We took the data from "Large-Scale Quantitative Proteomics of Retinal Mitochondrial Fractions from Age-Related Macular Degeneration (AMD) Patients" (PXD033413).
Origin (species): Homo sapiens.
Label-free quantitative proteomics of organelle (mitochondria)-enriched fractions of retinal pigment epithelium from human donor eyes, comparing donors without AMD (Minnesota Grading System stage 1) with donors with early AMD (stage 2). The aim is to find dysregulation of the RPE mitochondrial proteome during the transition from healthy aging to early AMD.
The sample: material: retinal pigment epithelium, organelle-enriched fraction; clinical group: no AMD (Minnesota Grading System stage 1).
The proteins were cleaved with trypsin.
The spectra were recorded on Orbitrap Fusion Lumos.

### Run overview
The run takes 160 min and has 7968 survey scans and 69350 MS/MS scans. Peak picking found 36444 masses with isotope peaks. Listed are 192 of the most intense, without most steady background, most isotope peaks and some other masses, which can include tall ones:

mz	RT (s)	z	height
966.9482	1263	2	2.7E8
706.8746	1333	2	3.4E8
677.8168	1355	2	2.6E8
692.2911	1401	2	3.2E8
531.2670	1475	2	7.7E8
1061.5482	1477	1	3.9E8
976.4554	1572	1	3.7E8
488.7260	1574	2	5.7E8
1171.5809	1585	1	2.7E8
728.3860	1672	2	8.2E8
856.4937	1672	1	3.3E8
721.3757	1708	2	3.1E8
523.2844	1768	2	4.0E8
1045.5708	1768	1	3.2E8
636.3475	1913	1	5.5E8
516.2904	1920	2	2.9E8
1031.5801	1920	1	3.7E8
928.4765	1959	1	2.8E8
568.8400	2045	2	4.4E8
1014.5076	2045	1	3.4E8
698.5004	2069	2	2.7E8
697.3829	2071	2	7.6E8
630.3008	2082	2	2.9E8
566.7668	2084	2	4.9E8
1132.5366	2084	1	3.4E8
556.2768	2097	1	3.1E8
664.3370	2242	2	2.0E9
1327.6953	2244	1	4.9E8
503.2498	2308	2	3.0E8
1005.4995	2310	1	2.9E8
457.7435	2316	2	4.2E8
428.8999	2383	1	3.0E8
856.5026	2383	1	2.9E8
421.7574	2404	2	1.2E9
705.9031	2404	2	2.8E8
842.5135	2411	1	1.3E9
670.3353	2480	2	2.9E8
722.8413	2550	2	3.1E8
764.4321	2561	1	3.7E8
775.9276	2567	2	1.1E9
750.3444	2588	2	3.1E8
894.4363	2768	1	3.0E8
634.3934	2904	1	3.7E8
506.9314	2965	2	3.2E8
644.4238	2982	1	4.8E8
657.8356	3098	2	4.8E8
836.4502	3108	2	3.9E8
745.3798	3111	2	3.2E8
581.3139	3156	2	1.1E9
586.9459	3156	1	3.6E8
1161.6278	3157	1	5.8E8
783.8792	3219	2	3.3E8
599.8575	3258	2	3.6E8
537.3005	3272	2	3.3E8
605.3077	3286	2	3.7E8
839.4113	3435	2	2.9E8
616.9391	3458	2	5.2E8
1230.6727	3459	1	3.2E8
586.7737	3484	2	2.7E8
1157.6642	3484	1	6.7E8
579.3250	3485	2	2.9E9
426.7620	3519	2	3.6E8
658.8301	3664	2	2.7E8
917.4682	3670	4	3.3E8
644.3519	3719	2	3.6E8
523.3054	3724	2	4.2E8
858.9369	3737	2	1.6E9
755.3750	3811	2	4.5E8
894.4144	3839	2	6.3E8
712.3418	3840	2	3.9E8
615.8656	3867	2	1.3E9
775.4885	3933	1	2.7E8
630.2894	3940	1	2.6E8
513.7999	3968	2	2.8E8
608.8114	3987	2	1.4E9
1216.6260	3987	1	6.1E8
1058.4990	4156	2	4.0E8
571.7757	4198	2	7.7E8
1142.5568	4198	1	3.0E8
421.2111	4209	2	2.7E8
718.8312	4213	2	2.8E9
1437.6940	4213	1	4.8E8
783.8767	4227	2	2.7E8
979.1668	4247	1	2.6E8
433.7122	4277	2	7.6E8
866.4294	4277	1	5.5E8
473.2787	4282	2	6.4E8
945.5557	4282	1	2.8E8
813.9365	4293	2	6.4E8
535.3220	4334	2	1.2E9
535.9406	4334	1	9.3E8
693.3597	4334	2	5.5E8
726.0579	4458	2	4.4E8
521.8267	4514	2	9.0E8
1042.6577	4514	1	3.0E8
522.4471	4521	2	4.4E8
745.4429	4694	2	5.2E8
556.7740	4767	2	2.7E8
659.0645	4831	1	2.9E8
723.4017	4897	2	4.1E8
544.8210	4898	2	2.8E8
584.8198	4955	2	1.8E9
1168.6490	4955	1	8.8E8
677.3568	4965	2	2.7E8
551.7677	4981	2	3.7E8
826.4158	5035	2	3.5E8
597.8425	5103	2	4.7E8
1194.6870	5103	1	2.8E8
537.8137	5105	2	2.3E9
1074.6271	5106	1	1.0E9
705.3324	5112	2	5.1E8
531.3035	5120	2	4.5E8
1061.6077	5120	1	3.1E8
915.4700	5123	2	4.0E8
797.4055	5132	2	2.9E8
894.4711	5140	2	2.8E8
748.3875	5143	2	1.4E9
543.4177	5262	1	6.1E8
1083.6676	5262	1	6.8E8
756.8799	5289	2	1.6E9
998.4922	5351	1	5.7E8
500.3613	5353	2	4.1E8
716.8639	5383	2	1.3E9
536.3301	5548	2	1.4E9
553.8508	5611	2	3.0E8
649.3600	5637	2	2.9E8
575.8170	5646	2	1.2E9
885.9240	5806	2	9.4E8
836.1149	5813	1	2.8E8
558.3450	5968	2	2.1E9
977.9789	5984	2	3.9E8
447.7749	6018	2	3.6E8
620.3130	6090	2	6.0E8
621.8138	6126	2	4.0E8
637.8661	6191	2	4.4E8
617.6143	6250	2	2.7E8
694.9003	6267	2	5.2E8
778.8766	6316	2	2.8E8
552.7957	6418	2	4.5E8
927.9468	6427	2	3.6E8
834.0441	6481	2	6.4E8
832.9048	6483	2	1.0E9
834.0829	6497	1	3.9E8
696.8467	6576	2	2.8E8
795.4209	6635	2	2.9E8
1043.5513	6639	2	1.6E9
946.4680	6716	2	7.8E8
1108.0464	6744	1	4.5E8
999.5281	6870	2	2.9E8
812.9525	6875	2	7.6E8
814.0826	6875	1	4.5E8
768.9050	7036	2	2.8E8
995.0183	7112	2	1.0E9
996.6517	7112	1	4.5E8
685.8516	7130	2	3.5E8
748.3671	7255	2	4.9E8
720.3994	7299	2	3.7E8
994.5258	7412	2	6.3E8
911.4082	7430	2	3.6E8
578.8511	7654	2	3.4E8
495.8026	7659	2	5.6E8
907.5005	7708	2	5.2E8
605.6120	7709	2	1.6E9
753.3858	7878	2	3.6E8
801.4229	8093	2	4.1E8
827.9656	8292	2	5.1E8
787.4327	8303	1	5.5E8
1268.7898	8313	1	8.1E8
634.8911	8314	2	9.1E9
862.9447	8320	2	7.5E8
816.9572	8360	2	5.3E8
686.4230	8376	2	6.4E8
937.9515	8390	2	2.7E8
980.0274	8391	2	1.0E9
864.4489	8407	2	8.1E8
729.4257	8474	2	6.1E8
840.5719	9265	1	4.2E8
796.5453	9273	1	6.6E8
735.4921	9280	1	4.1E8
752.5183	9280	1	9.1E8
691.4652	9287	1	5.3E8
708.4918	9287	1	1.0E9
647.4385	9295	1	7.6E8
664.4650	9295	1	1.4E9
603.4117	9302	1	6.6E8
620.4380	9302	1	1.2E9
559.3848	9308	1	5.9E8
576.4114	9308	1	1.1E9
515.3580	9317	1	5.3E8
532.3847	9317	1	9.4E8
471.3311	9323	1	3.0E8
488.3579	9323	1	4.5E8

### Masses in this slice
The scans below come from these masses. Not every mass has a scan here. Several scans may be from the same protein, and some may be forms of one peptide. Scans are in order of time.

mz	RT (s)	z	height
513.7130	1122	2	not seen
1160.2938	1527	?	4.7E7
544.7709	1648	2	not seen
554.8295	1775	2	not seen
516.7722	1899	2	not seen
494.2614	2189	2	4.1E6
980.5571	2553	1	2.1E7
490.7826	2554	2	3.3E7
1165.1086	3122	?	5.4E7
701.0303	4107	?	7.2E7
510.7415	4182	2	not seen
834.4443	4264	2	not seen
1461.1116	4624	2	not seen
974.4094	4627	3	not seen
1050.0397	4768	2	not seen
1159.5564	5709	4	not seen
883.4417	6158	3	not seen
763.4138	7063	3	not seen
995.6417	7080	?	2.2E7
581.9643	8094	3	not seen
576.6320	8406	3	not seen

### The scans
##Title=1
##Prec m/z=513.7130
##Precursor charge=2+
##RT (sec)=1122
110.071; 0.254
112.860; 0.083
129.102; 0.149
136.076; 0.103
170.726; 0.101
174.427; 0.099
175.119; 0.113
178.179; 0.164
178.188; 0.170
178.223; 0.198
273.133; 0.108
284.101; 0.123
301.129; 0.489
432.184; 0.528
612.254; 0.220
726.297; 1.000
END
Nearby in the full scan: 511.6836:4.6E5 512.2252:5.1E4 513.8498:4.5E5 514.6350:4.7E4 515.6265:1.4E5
Peptide: YHNNC(+57.02)YR
Est. probability: 99%
Protein: Sodium- and chloride-dependent GABA transporter 2 (SLC6A13, Q9NSD5)
Marked peaks:
mz,ion
110.07,imm(H)
136.08,imm(Y)
175.12,y1
273.13,a2
301.13,b2
432.18,y6^2
612.25,y4
726.30,y5

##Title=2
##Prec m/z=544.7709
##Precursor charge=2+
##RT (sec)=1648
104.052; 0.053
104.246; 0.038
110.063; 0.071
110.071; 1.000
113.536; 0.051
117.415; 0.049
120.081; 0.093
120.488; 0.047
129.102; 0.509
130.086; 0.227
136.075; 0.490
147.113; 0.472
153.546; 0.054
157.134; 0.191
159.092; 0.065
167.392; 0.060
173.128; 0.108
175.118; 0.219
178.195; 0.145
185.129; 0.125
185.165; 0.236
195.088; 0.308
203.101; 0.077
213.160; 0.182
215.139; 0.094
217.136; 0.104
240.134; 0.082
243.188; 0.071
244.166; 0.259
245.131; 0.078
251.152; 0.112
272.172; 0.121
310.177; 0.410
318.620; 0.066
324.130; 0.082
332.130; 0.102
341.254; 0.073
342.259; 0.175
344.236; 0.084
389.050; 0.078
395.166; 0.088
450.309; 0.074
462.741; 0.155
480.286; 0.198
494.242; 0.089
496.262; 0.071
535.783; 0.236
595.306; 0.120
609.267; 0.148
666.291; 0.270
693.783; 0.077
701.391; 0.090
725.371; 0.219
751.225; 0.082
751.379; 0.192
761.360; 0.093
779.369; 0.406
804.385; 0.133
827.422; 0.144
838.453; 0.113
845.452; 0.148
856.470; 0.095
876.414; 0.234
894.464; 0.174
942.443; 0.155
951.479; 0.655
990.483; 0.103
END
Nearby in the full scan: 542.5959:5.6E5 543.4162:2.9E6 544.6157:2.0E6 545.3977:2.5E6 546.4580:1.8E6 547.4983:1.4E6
Peptide: HGEAVDGLYK
Est. probability: 99%
Protein: Dihydroorotate dehydrogenase (quinone), mitochondrial (DHODH, Q02127)
Marked peaks:
mz,ion
110.07,imm(H)
129.10,y1-H2O
130.09,y1-NH3
136.08,imm(Y)
147.11,y1
195.09,b2
310.18,y2
324.13,b3
395.17,b4
480.29,y4
494.24,b5
595.31,y5
609.27,b6
666.29,b7
751.38,a8
761.36,b8-H2O
779.37,b8
894.46,y8
942.44,b9
951.48,y9

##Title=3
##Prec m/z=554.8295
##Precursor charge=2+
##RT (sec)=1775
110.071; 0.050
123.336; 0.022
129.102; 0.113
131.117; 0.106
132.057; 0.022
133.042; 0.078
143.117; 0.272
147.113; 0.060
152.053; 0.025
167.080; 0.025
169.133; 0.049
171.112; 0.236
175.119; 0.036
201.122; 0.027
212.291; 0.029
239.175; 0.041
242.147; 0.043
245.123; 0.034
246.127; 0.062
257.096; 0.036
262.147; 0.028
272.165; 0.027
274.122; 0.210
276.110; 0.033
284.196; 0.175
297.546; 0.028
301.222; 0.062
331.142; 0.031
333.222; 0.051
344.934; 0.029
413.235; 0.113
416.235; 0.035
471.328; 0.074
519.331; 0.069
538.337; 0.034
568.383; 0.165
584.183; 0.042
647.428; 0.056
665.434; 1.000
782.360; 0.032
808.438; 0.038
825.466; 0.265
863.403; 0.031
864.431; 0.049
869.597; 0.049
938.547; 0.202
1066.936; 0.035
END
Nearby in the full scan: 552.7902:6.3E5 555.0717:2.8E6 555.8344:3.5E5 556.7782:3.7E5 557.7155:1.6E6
Peptide: AVLC(+57.02)PPPVKK
Est. probability: 99%
Protein: Ras-related C3 botulinum toxin substrate 1 (RAC1, P63000) (or a close relative)
Marked peaks:
mz,ion
129.10,y1-H2O
133.04,imm(C(cam))
143.12,a2
147.11,y1
171.11,b2
246.13,internal-LC(+57.02)-CO
274.12,internal-LC(+57.02)
284.20,b3
333.22,y6^2
413.24,y7^2
471.33,y4
519.33,internal-PPPVK
568.38,y5
665.43,y6
808.44,y7-NH3
825.47,y7
938.55,y8

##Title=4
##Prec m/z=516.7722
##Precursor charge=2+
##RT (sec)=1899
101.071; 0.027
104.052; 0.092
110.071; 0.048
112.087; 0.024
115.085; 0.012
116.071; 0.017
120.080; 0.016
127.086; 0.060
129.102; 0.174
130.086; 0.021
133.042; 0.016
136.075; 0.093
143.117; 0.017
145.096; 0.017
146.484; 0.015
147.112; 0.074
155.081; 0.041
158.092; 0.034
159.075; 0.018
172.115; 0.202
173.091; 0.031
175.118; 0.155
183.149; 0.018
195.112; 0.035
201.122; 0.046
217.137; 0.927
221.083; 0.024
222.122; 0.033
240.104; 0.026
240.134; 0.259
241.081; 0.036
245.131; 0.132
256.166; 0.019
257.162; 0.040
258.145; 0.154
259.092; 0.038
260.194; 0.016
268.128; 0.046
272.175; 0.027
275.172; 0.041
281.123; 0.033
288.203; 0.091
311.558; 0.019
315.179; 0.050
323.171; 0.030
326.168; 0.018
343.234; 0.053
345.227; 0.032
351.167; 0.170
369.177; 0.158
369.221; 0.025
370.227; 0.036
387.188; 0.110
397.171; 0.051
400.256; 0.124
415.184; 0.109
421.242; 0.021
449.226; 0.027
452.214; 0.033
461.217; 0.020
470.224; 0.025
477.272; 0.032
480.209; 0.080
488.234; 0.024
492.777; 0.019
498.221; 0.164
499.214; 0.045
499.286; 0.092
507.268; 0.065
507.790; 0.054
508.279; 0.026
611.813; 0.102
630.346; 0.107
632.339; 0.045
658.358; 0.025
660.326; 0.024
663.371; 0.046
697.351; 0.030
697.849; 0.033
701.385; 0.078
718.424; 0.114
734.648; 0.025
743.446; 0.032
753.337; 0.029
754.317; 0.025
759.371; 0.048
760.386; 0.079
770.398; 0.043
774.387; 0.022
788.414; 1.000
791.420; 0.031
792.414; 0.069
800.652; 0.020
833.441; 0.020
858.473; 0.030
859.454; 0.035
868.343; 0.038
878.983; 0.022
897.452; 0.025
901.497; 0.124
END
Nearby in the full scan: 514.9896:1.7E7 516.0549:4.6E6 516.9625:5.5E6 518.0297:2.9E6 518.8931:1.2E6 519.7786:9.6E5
Peptide: MISATEGPVK
Est. probability: 99%
Protein: MTOR-associated protein MEAK7 (MEAK7, Q6P9B6)
Marked peaks:
mz,ion
104.05,imm(M)
129.10,y1-H2O
130.09,y1-NH3
147.11,y1
217.14,a2
245.13,b2
343.23,y3
400.26,y4
630.35,y6
701.39,y7
770.40,y8-H2O
788.41,y8
901.50,y9

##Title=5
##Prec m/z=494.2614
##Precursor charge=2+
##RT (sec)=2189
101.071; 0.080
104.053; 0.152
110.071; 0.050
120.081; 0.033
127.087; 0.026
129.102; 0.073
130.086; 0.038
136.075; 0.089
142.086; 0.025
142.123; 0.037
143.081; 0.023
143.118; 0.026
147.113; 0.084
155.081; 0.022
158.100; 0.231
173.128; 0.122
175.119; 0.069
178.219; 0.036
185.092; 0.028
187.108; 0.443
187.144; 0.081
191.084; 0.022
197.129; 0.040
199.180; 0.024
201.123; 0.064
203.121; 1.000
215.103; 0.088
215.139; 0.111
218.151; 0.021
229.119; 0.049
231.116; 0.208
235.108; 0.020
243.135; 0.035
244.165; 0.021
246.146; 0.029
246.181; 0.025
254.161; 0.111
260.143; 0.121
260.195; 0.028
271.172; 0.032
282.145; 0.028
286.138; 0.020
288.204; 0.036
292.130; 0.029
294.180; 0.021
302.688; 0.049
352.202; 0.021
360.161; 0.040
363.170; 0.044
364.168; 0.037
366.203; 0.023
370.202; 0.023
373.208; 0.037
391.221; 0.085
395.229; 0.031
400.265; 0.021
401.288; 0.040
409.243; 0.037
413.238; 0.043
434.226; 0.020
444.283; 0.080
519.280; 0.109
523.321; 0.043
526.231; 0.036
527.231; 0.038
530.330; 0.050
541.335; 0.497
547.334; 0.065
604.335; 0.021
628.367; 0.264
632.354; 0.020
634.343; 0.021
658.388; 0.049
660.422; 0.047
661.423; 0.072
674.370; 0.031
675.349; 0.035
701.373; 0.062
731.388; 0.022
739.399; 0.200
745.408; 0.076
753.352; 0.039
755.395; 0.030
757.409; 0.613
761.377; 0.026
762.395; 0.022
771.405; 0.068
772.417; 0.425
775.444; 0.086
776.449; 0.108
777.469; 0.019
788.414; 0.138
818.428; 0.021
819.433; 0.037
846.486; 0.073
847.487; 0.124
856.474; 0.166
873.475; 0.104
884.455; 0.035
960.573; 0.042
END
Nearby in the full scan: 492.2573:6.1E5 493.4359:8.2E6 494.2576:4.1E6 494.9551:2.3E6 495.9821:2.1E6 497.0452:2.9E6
Peptide: MVESPPSLK
Est. probability: 99%
Protein: GDP-Man:Man(3)GlcNAc(2)-PP-Dol alpha-1,2-mannosyltransferase (ALG11, Q2TAA5)
Marked peaks:
mz,ion
104.05,imm(M)
129.10,y1-H2O
130.09,y1-NH3
147.11,y1
173.13,internal-SL-CO
185.09,internal-SP
201.12,internal-SL
203.12,a2
229.12,internal-VE
231.12,b2
260.20,y2
271.17,y5^2
282.15,internal-SPP
360.16,b3
370.20,y7-H2O^2
395.23,internal-PPSL
444.28,y4
523.32,y5-H2O
526.23,b5-H2O
541.34,y5
628.37,y6
739.40,y7-H2O
757.41,y7
856.47,y8

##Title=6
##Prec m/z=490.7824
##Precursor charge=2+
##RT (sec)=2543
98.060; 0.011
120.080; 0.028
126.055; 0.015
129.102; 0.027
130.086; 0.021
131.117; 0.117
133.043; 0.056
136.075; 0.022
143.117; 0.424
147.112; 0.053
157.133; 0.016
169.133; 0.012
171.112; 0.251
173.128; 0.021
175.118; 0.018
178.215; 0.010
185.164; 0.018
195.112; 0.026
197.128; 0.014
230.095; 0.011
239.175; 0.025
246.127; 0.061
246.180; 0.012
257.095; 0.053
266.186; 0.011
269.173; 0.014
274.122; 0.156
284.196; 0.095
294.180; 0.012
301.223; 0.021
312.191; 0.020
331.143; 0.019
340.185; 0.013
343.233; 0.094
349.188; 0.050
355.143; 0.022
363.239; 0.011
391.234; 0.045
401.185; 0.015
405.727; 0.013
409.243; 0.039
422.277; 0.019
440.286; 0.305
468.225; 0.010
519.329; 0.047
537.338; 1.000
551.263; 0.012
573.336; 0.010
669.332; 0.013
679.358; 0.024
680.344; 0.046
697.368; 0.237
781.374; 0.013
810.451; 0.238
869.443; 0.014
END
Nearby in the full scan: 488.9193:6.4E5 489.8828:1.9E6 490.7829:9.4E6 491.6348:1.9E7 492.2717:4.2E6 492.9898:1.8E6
Relative to scan 3, the neutral mass is about 128.09 Da lighter. The peaks in common include scan 3's b2, b3 and y1. Shifted by that mass, divided by the ion's charge: scan 3's y4 to 343.23 (y3 here), y5 to 440.29 (y4 here), y6 to 537.34 (y5 here), y6^2 to 269.17 (y5^2 here), y7 to 697.37 (y6 here).
Peptide: AVLC(+57.02)PPPVK
Est. probability: 99%
Protein: Ras-related C3 botulinum toxin substrate 1 (RAC1, P63000) (or a close relative)
Marked peaks:
mz,ion
129.10,y1-H2O
130.09,y1-NH3
133.04,imm(C(cam))
143.12,a2
147.11,y1
169.13,internal-PV-CO
171.11,b2
195.11,internal-PP
197.13,internal-PV
246.13,internal-LC(+57.02)-CO
246.18,y2
266.19,b3-H2O
269.17,y5^2
274.12,internal-LC(+57.02)
284.20,b3
294.18,internal-PPV
343.23,y3
349.19,y6^2
355.14,internal-C(+57.02)PP
391.23,internal-PPPV
405.73,y7^2
422.28,y4-H2O
440.29,y4
468.23,internal-LC(+57.02)PP
537.34,y5
680.34,y6-NH3
697.37,y6
810.45,y7

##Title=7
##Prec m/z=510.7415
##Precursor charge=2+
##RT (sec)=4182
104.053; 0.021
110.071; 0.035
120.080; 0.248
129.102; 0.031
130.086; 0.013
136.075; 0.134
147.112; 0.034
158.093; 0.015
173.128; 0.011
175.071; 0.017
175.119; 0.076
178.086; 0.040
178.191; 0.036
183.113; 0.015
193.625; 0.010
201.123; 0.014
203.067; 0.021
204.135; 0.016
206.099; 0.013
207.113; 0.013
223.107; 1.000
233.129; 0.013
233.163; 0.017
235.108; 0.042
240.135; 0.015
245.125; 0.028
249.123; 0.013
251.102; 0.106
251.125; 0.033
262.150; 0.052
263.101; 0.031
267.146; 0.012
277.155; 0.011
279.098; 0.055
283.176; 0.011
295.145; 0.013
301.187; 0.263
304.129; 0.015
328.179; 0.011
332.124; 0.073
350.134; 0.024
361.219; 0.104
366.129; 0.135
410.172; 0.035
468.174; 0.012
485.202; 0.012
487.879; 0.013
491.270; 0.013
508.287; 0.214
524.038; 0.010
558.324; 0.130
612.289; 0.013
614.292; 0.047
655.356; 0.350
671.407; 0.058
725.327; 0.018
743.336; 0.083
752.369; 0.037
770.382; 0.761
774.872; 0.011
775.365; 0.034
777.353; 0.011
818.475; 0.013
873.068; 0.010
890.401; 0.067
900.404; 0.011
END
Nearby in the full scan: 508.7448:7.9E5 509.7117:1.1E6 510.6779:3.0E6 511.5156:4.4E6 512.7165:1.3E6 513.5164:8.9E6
Peptide: SYDFFVSR
Est. probability: 99%
Protein: Protein EFR3 homolog B (EFR3B, Q9Y2G0)
Marked peaks:
mz,ion
120.08,imm(F)
136.08,imm(Y)
158.09,y1-NH3
175.12,y1
223.11,a2
235.11,internal-DF-CO
245.13,y2-NH3
251.10,b2
262.15,y2
263.10,internal-DF
279.10,internal-YD
295.15,internal-FF
328.18,y5^2
361.22,y3
366.13,b3
410.17,internal-DFF
508.29,y4
655.36,y5
752.37,y6-H2O
770.38,y6
Apparently also in the isolation window: DSFLGSIPGK, charge 2, m/z 510.77; its peaks: y1 147.11, b2 203.07, y2 204.14, y3 301.19, b3 350.13, y6 558.32, y7 671.41, y8 818.48

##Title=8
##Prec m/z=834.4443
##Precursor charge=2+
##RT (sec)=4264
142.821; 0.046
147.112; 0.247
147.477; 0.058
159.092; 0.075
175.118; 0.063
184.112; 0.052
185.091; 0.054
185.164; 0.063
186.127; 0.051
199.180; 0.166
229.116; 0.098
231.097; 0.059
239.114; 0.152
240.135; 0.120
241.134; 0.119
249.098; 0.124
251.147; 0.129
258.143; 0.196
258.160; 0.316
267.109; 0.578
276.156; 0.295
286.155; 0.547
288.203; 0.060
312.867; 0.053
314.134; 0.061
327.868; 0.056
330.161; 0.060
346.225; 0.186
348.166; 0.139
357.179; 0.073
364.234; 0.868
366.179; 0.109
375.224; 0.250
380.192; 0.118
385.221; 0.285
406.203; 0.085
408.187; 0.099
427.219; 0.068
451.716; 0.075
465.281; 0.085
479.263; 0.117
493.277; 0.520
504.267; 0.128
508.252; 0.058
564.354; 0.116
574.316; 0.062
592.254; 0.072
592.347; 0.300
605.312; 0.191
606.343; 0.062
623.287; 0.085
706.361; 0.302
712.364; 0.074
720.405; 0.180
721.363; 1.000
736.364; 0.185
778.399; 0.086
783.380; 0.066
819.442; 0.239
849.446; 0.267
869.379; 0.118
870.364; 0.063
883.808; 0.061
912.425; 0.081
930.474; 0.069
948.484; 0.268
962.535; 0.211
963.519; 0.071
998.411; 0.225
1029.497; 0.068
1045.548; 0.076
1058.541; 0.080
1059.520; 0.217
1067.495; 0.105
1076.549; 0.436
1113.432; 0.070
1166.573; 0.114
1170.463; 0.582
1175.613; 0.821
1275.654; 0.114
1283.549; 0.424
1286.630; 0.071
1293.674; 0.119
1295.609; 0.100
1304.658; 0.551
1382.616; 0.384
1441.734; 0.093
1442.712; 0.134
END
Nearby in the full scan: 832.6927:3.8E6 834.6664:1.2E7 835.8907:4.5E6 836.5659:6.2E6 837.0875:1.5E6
Peptide: LLHEVQELTTEVEK
Est. probability: 99%
Protein: Dynactin subunit 2 (DCTN2, Q13561)
Marked peaks:
mz,ion
147.11,y1
199.18,a2
229.12,internal-EV
231.10,internal-TE
239.11,internal-HE-CO
249.10,internal-HE-H2O
258.14,y2-H2O
267.11,internal-HE
276.16,y2
346.23,b3-H2O
348.17,internal-HEV-H2O
357.18,internal-EVQ
364.23,b3
366.18,internal-HEV
375.22,y3
380.19,internal-LHE
465.28,a4
479.26,internal-LHEV
493.28,b4
504.27,y4
564.35,a5
592.35,b5
605.31,y5
706.36,y6
712.36,y12-H2O^2
720.41,b6
721.36,y12^2
819.44,y7
849.45,b7
930.47,y8-H2O
948.48,y8
962.54,b8
1058.54,y9-H2O
1059.52,y9-NH3
1076.55,y9
1175.61,y10
1275.65,b11-H2O
1293.67,b11
1304.66,y11
Apparently also in the isolation window: WVVIGDENYGEGSSR, charge 2, m/z 834.38; its peaks: y1 175.12, b2 286.16, b3 385.22, y4 406.20, y8 869.38, y9 998.41, y11 1170.46, y12 1283.55, y13 1382.62

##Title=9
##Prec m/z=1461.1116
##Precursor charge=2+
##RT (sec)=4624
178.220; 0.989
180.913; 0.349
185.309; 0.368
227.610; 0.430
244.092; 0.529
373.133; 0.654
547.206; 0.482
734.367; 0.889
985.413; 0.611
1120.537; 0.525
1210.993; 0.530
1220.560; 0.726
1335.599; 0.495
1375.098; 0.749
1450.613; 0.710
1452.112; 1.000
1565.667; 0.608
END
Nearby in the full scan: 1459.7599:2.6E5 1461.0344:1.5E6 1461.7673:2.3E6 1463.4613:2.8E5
Peptide: GDAEKPEEELEEDDDEELDETLSER
Est. probability: 90%
Protein: Mitochondrial import receptor subunit TOM22 homolog (TOMM22, Q9NS69)
Marked peaks:
mz,ion
244.09,b3
373.13,b4
734.37,y6
985.41,b9
1210.99,y20^2
1220.56,y10
1335.60,y11
1375.10,y23^2
1450.61,y12
1452.11,prec-H2O^2
1565.67,y13

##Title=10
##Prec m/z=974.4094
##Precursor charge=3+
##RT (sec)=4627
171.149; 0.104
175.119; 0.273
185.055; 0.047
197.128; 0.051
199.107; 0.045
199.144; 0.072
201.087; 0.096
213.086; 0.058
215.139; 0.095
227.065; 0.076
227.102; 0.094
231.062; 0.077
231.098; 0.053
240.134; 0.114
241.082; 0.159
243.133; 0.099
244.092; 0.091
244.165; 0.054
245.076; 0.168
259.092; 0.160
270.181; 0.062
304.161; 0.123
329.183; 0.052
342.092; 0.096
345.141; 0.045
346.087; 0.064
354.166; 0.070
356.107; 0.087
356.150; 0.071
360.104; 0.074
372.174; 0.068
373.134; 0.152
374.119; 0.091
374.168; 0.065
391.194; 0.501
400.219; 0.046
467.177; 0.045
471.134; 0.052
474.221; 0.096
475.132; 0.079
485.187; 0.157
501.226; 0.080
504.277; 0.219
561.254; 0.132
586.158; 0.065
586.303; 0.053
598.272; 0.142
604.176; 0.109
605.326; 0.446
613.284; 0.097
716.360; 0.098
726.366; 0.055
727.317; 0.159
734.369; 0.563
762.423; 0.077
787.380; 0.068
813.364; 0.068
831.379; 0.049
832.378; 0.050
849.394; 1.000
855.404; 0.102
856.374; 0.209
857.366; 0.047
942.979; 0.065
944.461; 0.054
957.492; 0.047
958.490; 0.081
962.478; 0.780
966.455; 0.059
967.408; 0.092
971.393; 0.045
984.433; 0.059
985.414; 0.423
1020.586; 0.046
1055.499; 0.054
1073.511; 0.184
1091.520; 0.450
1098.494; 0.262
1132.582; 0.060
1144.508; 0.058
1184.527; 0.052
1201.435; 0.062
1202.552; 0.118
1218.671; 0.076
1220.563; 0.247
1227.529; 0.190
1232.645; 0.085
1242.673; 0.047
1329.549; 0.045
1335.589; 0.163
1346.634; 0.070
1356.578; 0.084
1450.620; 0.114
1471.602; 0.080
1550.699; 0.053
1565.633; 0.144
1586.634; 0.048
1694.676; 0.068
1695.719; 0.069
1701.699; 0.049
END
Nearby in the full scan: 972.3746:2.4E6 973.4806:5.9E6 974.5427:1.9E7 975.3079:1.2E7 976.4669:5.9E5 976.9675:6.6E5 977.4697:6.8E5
The same neutral mass as scan 9, in a different charge state and at about the same time. Shared peaks include scan 9's b3, b4, b9, y6, y10, y11, y12 and y13.
Peptide: GDAEKPEEELEEDDDEELDETLSER
Est. probability: 99%
Protein: Mitochondrial import receptor subunit TOM22 homolog (TOMM22, Q9NS69)
Marked peaks:
mz,ion
175.12,y1
197.13,internal-TL-H2O
199.11,internal-PE-CO
201.09,internal-AE
213.09,internal-ET-H2O
215.14,internal-TL
227.07,internal-ED-H2O
227.10,internal-PE
231.06,internal-DD
231.10,internal-ET
241.08,internal-EE-H2O
243.13,internal-EL
244.09,b3
245.08,internal-ED
259.09,internal-EE
304.16,y2
329.18,internal-AEK
342.09,internal-EDD-H2O
345.14,a4
346.09,internal-DDD
354.17,internal-EEL-H2O
356.11,internal-EED-H2O
360.10,internal-EDD
372.17,internal-EEL
373.13,b4
374.12,internal-EED
374.17,y3-NH3
391.19,y3
475.13,internal-EDDD
485.19,internal-PEEE
501.23,b5
504.28,y4
598.27,internal-PEEEL
605.33,y5
716.36,y6-H2O
727.32,b7
734.37,y6
831.38,y7-H2O
832.38,y7-H2O isotope
849.39,y7
856.37,b8
944.46,y8-H2O
962.48,y8
967.41,b9-H2O
985.41,b9
1073.51,y9-H2O
1091.52,y9
1098.49,b10
1202.55,y10-H2O
1220.56,y10
1227.53,b11
1335.59,y11
1356.58,b12
1450.62,y12
1471.60,b13
1565.63,y13
1586.63,b14
1694.68,y14

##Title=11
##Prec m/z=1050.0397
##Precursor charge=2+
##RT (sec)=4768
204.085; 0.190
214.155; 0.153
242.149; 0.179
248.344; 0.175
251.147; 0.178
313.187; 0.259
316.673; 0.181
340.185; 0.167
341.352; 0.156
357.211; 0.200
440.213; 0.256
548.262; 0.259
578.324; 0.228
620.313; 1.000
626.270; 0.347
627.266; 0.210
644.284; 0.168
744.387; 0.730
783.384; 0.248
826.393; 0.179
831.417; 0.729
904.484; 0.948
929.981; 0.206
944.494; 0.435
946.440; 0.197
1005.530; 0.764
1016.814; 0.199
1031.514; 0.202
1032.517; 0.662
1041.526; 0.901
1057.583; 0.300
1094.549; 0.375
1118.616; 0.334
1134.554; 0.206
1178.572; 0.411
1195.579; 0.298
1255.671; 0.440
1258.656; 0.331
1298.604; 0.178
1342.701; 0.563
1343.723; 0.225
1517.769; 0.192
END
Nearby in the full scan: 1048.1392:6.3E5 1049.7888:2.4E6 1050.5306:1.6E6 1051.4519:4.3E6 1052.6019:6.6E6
Peptide: QLASEDISHITPTQGFNIK
Est. probability: 99%
Protein: ADP-ribosylation factor-like protein 3 (ARL3, P36405)
Marked peaks:
mz,ion
214.16,a2
242.15,b2
251.15,internal-HI
313.19,b3
357.21,y3-NH3
578.32,y5
626.27,b6-H2O
627.27,b6-NH3
644.28,b6
826.39,b8-H2O
904.48,y8
1005.53,y9
1041.53,prec-NH3^2
1094.55,b10
1118.62,y10
1178.57,b11-NH3
1195.58,b11
1255.67,y11
1342.70,y12

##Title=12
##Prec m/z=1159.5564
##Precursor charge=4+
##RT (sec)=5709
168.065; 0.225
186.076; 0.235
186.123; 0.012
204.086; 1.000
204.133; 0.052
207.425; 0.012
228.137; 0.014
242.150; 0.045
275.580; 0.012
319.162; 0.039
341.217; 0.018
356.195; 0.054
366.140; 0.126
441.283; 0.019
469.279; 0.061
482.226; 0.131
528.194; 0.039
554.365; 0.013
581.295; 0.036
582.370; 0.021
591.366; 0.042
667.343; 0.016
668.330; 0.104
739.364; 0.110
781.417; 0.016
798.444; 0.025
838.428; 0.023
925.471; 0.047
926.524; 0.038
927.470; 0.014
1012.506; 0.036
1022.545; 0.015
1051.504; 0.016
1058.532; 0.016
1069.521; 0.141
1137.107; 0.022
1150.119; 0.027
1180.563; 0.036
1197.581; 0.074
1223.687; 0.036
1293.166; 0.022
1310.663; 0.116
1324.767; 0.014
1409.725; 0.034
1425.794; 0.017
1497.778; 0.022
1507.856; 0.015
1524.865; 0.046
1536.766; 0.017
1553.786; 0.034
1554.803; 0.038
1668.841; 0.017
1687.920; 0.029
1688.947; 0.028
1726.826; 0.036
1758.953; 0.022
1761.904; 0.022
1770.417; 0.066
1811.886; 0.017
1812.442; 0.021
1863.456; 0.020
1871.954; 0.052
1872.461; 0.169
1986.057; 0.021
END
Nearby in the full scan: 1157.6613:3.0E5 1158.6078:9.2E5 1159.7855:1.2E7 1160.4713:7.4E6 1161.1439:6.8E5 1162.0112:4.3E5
Peptide: IQNILSEKPTVTTVYANN(+1095.40)GSVLQGSSVASVYDGK
Est. probability: 90%
Protein: Serum paraoxonase/arylesterase 2 (PON2, Q15165)
Marked peaks:
mz,ion
168.07,HexNAc-2H2O oxonium
186.08,HexNAc-H2O oxonium
186.12,y2-H2O
204.09,HexNAc oxonium
204.13,y2
228.14,internal-NI
242.15,b2
319.16,y3
341.22,internal-NIL
356.20,b3
366.14,HexHexNAc oxonium
441.28,a4
469.28,b4
482.23,y4
528.19,Hex2HexNAc oxonium
554.37,a5
581.30,y5
582.37,b5
668.33,y6
739.36,y7
781.42,b7-NH3
798.44,b7
838.43,y8
925.47,y9
926.52,b8
1012.51,y10
1022.55,b19^2
1051.50,y11-H2O
1069.52,y11
1180.56,y12-NH3
1197.58,y12
1223.69,b11
1310.66,y13
1324.77,b12
1409.73,y14
1425.79,b13
1507.86,b14-NH3
1524.87,b14
1536.77,y16-NH3
1553.79,y16
1668.84,b32^2
1687.92,b15
1758.95,b16
1770.42,Y0^2
1871.95,Y1^2
1872.46,Y1^2 isotope

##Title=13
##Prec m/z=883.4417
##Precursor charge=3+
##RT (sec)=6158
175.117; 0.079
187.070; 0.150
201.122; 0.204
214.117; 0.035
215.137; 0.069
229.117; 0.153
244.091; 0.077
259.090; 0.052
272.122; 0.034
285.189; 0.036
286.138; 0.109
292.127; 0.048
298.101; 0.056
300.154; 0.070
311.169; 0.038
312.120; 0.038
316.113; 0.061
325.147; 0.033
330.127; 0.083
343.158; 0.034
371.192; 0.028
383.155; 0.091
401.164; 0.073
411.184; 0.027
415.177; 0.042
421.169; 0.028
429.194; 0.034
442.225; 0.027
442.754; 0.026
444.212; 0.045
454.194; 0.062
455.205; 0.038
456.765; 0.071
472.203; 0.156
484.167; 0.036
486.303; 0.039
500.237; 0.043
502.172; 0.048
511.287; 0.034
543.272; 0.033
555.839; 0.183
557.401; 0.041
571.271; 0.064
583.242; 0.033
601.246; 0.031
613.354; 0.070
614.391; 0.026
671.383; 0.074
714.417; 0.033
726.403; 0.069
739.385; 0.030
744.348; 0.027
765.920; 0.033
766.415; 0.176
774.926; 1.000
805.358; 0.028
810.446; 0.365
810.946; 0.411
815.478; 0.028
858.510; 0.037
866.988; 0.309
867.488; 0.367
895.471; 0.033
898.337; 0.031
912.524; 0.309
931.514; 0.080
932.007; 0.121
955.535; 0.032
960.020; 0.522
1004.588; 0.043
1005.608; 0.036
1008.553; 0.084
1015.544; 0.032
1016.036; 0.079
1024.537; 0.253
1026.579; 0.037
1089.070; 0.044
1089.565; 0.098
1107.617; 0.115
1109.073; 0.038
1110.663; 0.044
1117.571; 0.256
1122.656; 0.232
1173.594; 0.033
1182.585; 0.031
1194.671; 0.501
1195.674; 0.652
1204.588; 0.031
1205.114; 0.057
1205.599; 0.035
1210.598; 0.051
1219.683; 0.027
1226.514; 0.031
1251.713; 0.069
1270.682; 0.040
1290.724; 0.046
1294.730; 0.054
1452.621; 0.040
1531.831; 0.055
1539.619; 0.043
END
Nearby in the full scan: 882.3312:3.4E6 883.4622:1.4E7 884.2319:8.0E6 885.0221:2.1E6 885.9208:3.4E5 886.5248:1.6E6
Peptide: DLGEGEEGELAPPEDLLGRPQALSR
Est. probability: 99%
Protein: Reticulophagy regulator 2 (RETREG2, Q8NC44)
Marked peaks:
mz,ion
175.12,y1
187.07,internal-GE
201.12,a2
229.12,b2
244.09,internal-GEG
286.14,b3
298.10,internal-EGE-H2O
300.15,internal-LGE
316.11,internal-EGE
371.19,internal-GELA
415.18,b4
429.19,internal-EGEL
442.75,y8^2
454.19,b5-H2O
472.20,b5
555.84,y10^2
583.24,b6-H2O
601.25,b6
613.35,y11^2
671.38,y6
726.40,y13^2
765.92,y14-H2O^2
766.42,y14-NH3^2
774.93,y14^2
810.45,y15^2
810.95,y15^2 isotope
866.99,y16^2
867.49,y8-NH3
898.34,b9-H2O
931.51,y17^2
960.02,y18^2
1015.54,y19-H2O^2
1016.04,y19-NH3^2
1024.54,y19^2
1089.07,y20^2
1089.57,y20^2 isotope
1109.07,y21-NH3^2
1110.66,y10
1117.57,y21^2
1173.59,y22-NH3^2
1210.60,y23^2
1531.83,y14-NH3
Apparently also in the isolation window: EEAAAVPAAAPDDLALLK, charge 2, m/z 882.97; its peaks: b2 259.09, b3 330.13, b4 401.16, y5 557.40, b6 571.27, y10 1026.58, y12 1194.67

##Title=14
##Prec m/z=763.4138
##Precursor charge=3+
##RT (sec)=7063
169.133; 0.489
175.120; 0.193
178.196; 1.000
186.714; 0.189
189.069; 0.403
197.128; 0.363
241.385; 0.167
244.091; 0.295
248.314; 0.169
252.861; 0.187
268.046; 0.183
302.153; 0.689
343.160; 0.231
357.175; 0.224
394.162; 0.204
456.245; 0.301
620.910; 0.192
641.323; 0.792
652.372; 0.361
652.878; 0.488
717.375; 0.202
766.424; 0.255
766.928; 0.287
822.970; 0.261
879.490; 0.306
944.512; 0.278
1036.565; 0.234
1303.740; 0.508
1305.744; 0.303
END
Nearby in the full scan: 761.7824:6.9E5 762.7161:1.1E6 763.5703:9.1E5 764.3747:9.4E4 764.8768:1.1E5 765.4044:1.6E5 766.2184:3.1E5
Peptide: MGLVDQLVEPLGPGLKPPE(+14.02)ER
Est. probability: 20%
Close rivals: MGLVDQLVEPLGPGLKPPEE(+14.02)R, 20%
Positional isomers that this scan does not fully resolve.
Protein: Trifunctional enzyme subunit alpha, mitochondrial (HADHA, P40939), if the peptide is right
Marked peaks under the best match:
mz,ion
175.12,y1
189.07,b2
244.09,internal-DQ
302.15,b3
343.16,internal-VDQ
357.18,internal-DQL
456.25,internal-LVDQ
641.32,y5
652.37,y12^2
652.88,y12^2 isotope
766.42,y14^2
766.93,y14^2 isotope
822.97,y15^2
944.51,y17^2
1036.57,y9
1303.74,y12

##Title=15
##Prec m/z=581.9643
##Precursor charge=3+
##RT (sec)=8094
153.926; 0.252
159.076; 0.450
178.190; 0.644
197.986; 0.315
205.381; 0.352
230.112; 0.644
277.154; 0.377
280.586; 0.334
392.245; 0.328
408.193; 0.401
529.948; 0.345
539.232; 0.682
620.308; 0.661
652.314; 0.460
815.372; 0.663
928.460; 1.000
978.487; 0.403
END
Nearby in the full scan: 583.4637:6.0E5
Peptide: SAAIYNPVIYIMM(+15.99)NK
Est. probability: 90%
Close rivals: SAAIYNPVIYIM(+15.99)MNK, 5%
Positional isomers that this scan does not fully resolve.
Protein: Rhodopsin (RHO, P08100)
Marked peaks under the best match:
mz,ion
159.08,b2
230.11,b3
277.15,internal-IY
408.19,y3
539.23,y4
620.31,b6
652.31,y5
815.37,y6
928.46,y7

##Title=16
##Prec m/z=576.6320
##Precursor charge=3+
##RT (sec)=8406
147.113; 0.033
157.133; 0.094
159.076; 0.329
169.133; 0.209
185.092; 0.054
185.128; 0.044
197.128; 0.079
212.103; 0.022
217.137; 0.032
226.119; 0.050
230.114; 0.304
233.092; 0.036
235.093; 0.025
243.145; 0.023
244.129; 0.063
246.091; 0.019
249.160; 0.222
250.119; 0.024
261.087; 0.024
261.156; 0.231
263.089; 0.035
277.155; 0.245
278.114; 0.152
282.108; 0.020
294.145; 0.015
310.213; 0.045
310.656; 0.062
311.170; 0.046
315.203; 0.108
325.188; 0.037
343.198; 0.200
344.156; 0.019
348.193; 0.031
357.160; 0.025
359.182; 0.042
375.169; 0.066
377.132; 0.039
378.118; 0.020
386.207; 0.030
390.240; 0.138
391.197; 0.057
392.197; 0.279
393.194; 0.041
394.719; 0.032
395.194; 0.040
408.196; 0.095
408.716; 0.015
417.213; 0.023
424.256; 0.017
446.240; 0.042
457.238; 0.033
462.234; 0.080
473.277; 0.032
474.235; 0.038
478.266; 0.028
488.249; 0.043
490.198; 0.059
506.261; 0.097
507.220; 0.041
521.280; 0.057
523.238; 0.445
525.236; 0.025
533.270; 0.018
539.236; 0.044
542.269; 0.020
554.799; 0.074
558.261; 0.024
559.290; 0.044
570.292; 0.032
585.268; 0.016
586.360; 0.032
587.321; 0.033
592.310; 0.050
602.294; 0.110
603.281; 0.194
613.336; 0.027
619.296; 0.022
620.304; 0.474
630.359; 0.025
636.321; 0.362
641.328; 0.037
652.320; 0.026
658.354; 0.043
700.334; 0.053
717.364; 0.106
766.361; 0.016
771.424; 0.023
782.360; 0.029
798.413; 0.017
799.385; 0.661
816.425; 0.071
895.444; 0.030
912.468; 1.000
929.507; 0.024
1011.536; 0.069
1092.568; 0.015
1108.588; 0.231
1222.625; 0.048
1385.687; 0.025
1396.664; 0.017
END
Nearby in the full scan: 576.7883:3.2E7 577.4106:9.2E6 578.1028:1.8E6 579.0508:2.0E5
Relative to scan 15, this peptide measures about 16.00 Da lighter. Recurring here: that scan's b2, b3 and b6. Moved by the same mass: that scan's y3 to 392.20, y4 to 523.24, y5 to 636.32, y6 to 799.39, y7 to 912.47.
Peptide: SAAIYNPVIYIMMNK
Est. probability: 99%
Protein: Rhodopsin (RHO, P08100)
Marked peaks:
mz,ion
147.11,y1
157.13,internal-AI-CO
159.08,b2
169.13,internal-PV-CO
185.13,internal-AI
197.13,internal-PV
212.10,b3-H2O
230.11,b3
235.09,internal-MM-CO
243.15,y2-H2O
244.13,y2-NH3
246.09,internal-MN
249.16,internal-IY-CO
250.12,internal-YN-CO
261.16,y2
263.09,internal-MM
277.16,internal-IY
278.11,internal-YN
310.21,internal-PVI
311.17,internal-NPV
315.20,a4
325.19,b4-H2O
343.20,b4
348.19,internal-AIY
375.17,y3-NH3
377.13,internal-MMN
390.24,internal-IYI
391.20,internal-IYN
392.20,y3
408.20,internal-YIM
424.26,internal-NPVI
462.23,internal-AIYN
473.28,internal-PVIY
474.24,internal-YNPV
478.27,a5
488.25,b5-H2O
506.26,b5
521.28,internal-IYIM
523.24,y4
539.24,internal-YIMM
554.80,y9^2
586.36,internal-PVIYI
592.31,a6
602.29,b6-H2O
603.28,b6-NH3
619.30,y5-NH3
620.30,b6
636.32,y5
700.33,b7-NH3
717.36,b7
782.36,y6-NH3
798.41,b8-H2O
799.39,y6
816.43,b8
895.44,y7-NH3
912.47,y7
929.51,b9
1011.54,y8
1092.57,b10
1108.59,y9
1222.63,y10
1385.69,y11

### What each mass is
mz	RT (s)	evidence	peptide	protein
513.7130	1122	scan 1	YHNNC(+57.02)YR	SLC6A13
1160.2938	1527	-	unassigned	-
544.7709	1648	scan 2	HGEAVDGLYK	DHODH
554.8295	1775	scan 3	AVLC(+57.02)PPPVKK	RAC1 (or a close relative)
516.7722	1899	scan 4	MISATEGPVK	MEAK7
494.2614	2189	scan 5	MVESPPSLK	ALG11
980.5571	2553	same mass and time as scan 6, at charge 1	AVLC(+57.02)PPPVK	RAC1 (or a close relative)
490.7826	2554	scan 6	AVLC(+57.02)PPPVK	RAC1 (or a close relative)
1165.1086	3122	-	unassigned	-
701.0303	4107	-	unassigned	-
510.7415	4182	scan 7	SYDFFVSR	EFR3B
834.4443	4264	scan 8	LLHEVQELTTEVEK	DCTN2
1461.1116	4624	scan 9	GDAEKPEEELEEDDDEELDETLSER	TOMM22
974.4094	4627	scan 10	GDAEKPEEELEEDDDEELDETLSER	TOMM22
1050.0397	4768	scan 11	QLASEDISHITPTQGFNIK	ARL3
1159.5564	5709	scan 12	IQNILSEKPTVTTVYANN(+1095.40)GSVLQGSSVASVYDGK	PON2
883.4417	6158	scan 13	DLGEGEEGELAPPEDLLGRPQALSR	RETREG2
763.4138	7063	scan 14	MGLVDQLVEPLGPGLKPPE(+14.02)ER (only a guess)	HADHA, if the peptide is right
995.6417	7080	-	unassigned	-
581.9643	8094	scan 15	SAAIYNPVIYIMM(+15.99)NK (site uncertain)	RHO
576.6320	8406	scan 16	SAAIYNPVIYIMMNK	RHO

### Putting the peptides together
- Scans 3 and 6: 2 peptides of Ras-related C3 botulinum toxin substrate 1 (RAC1, P63000). These scans cover residues 175-184 of its 192 residues. Each could also come from a close relative.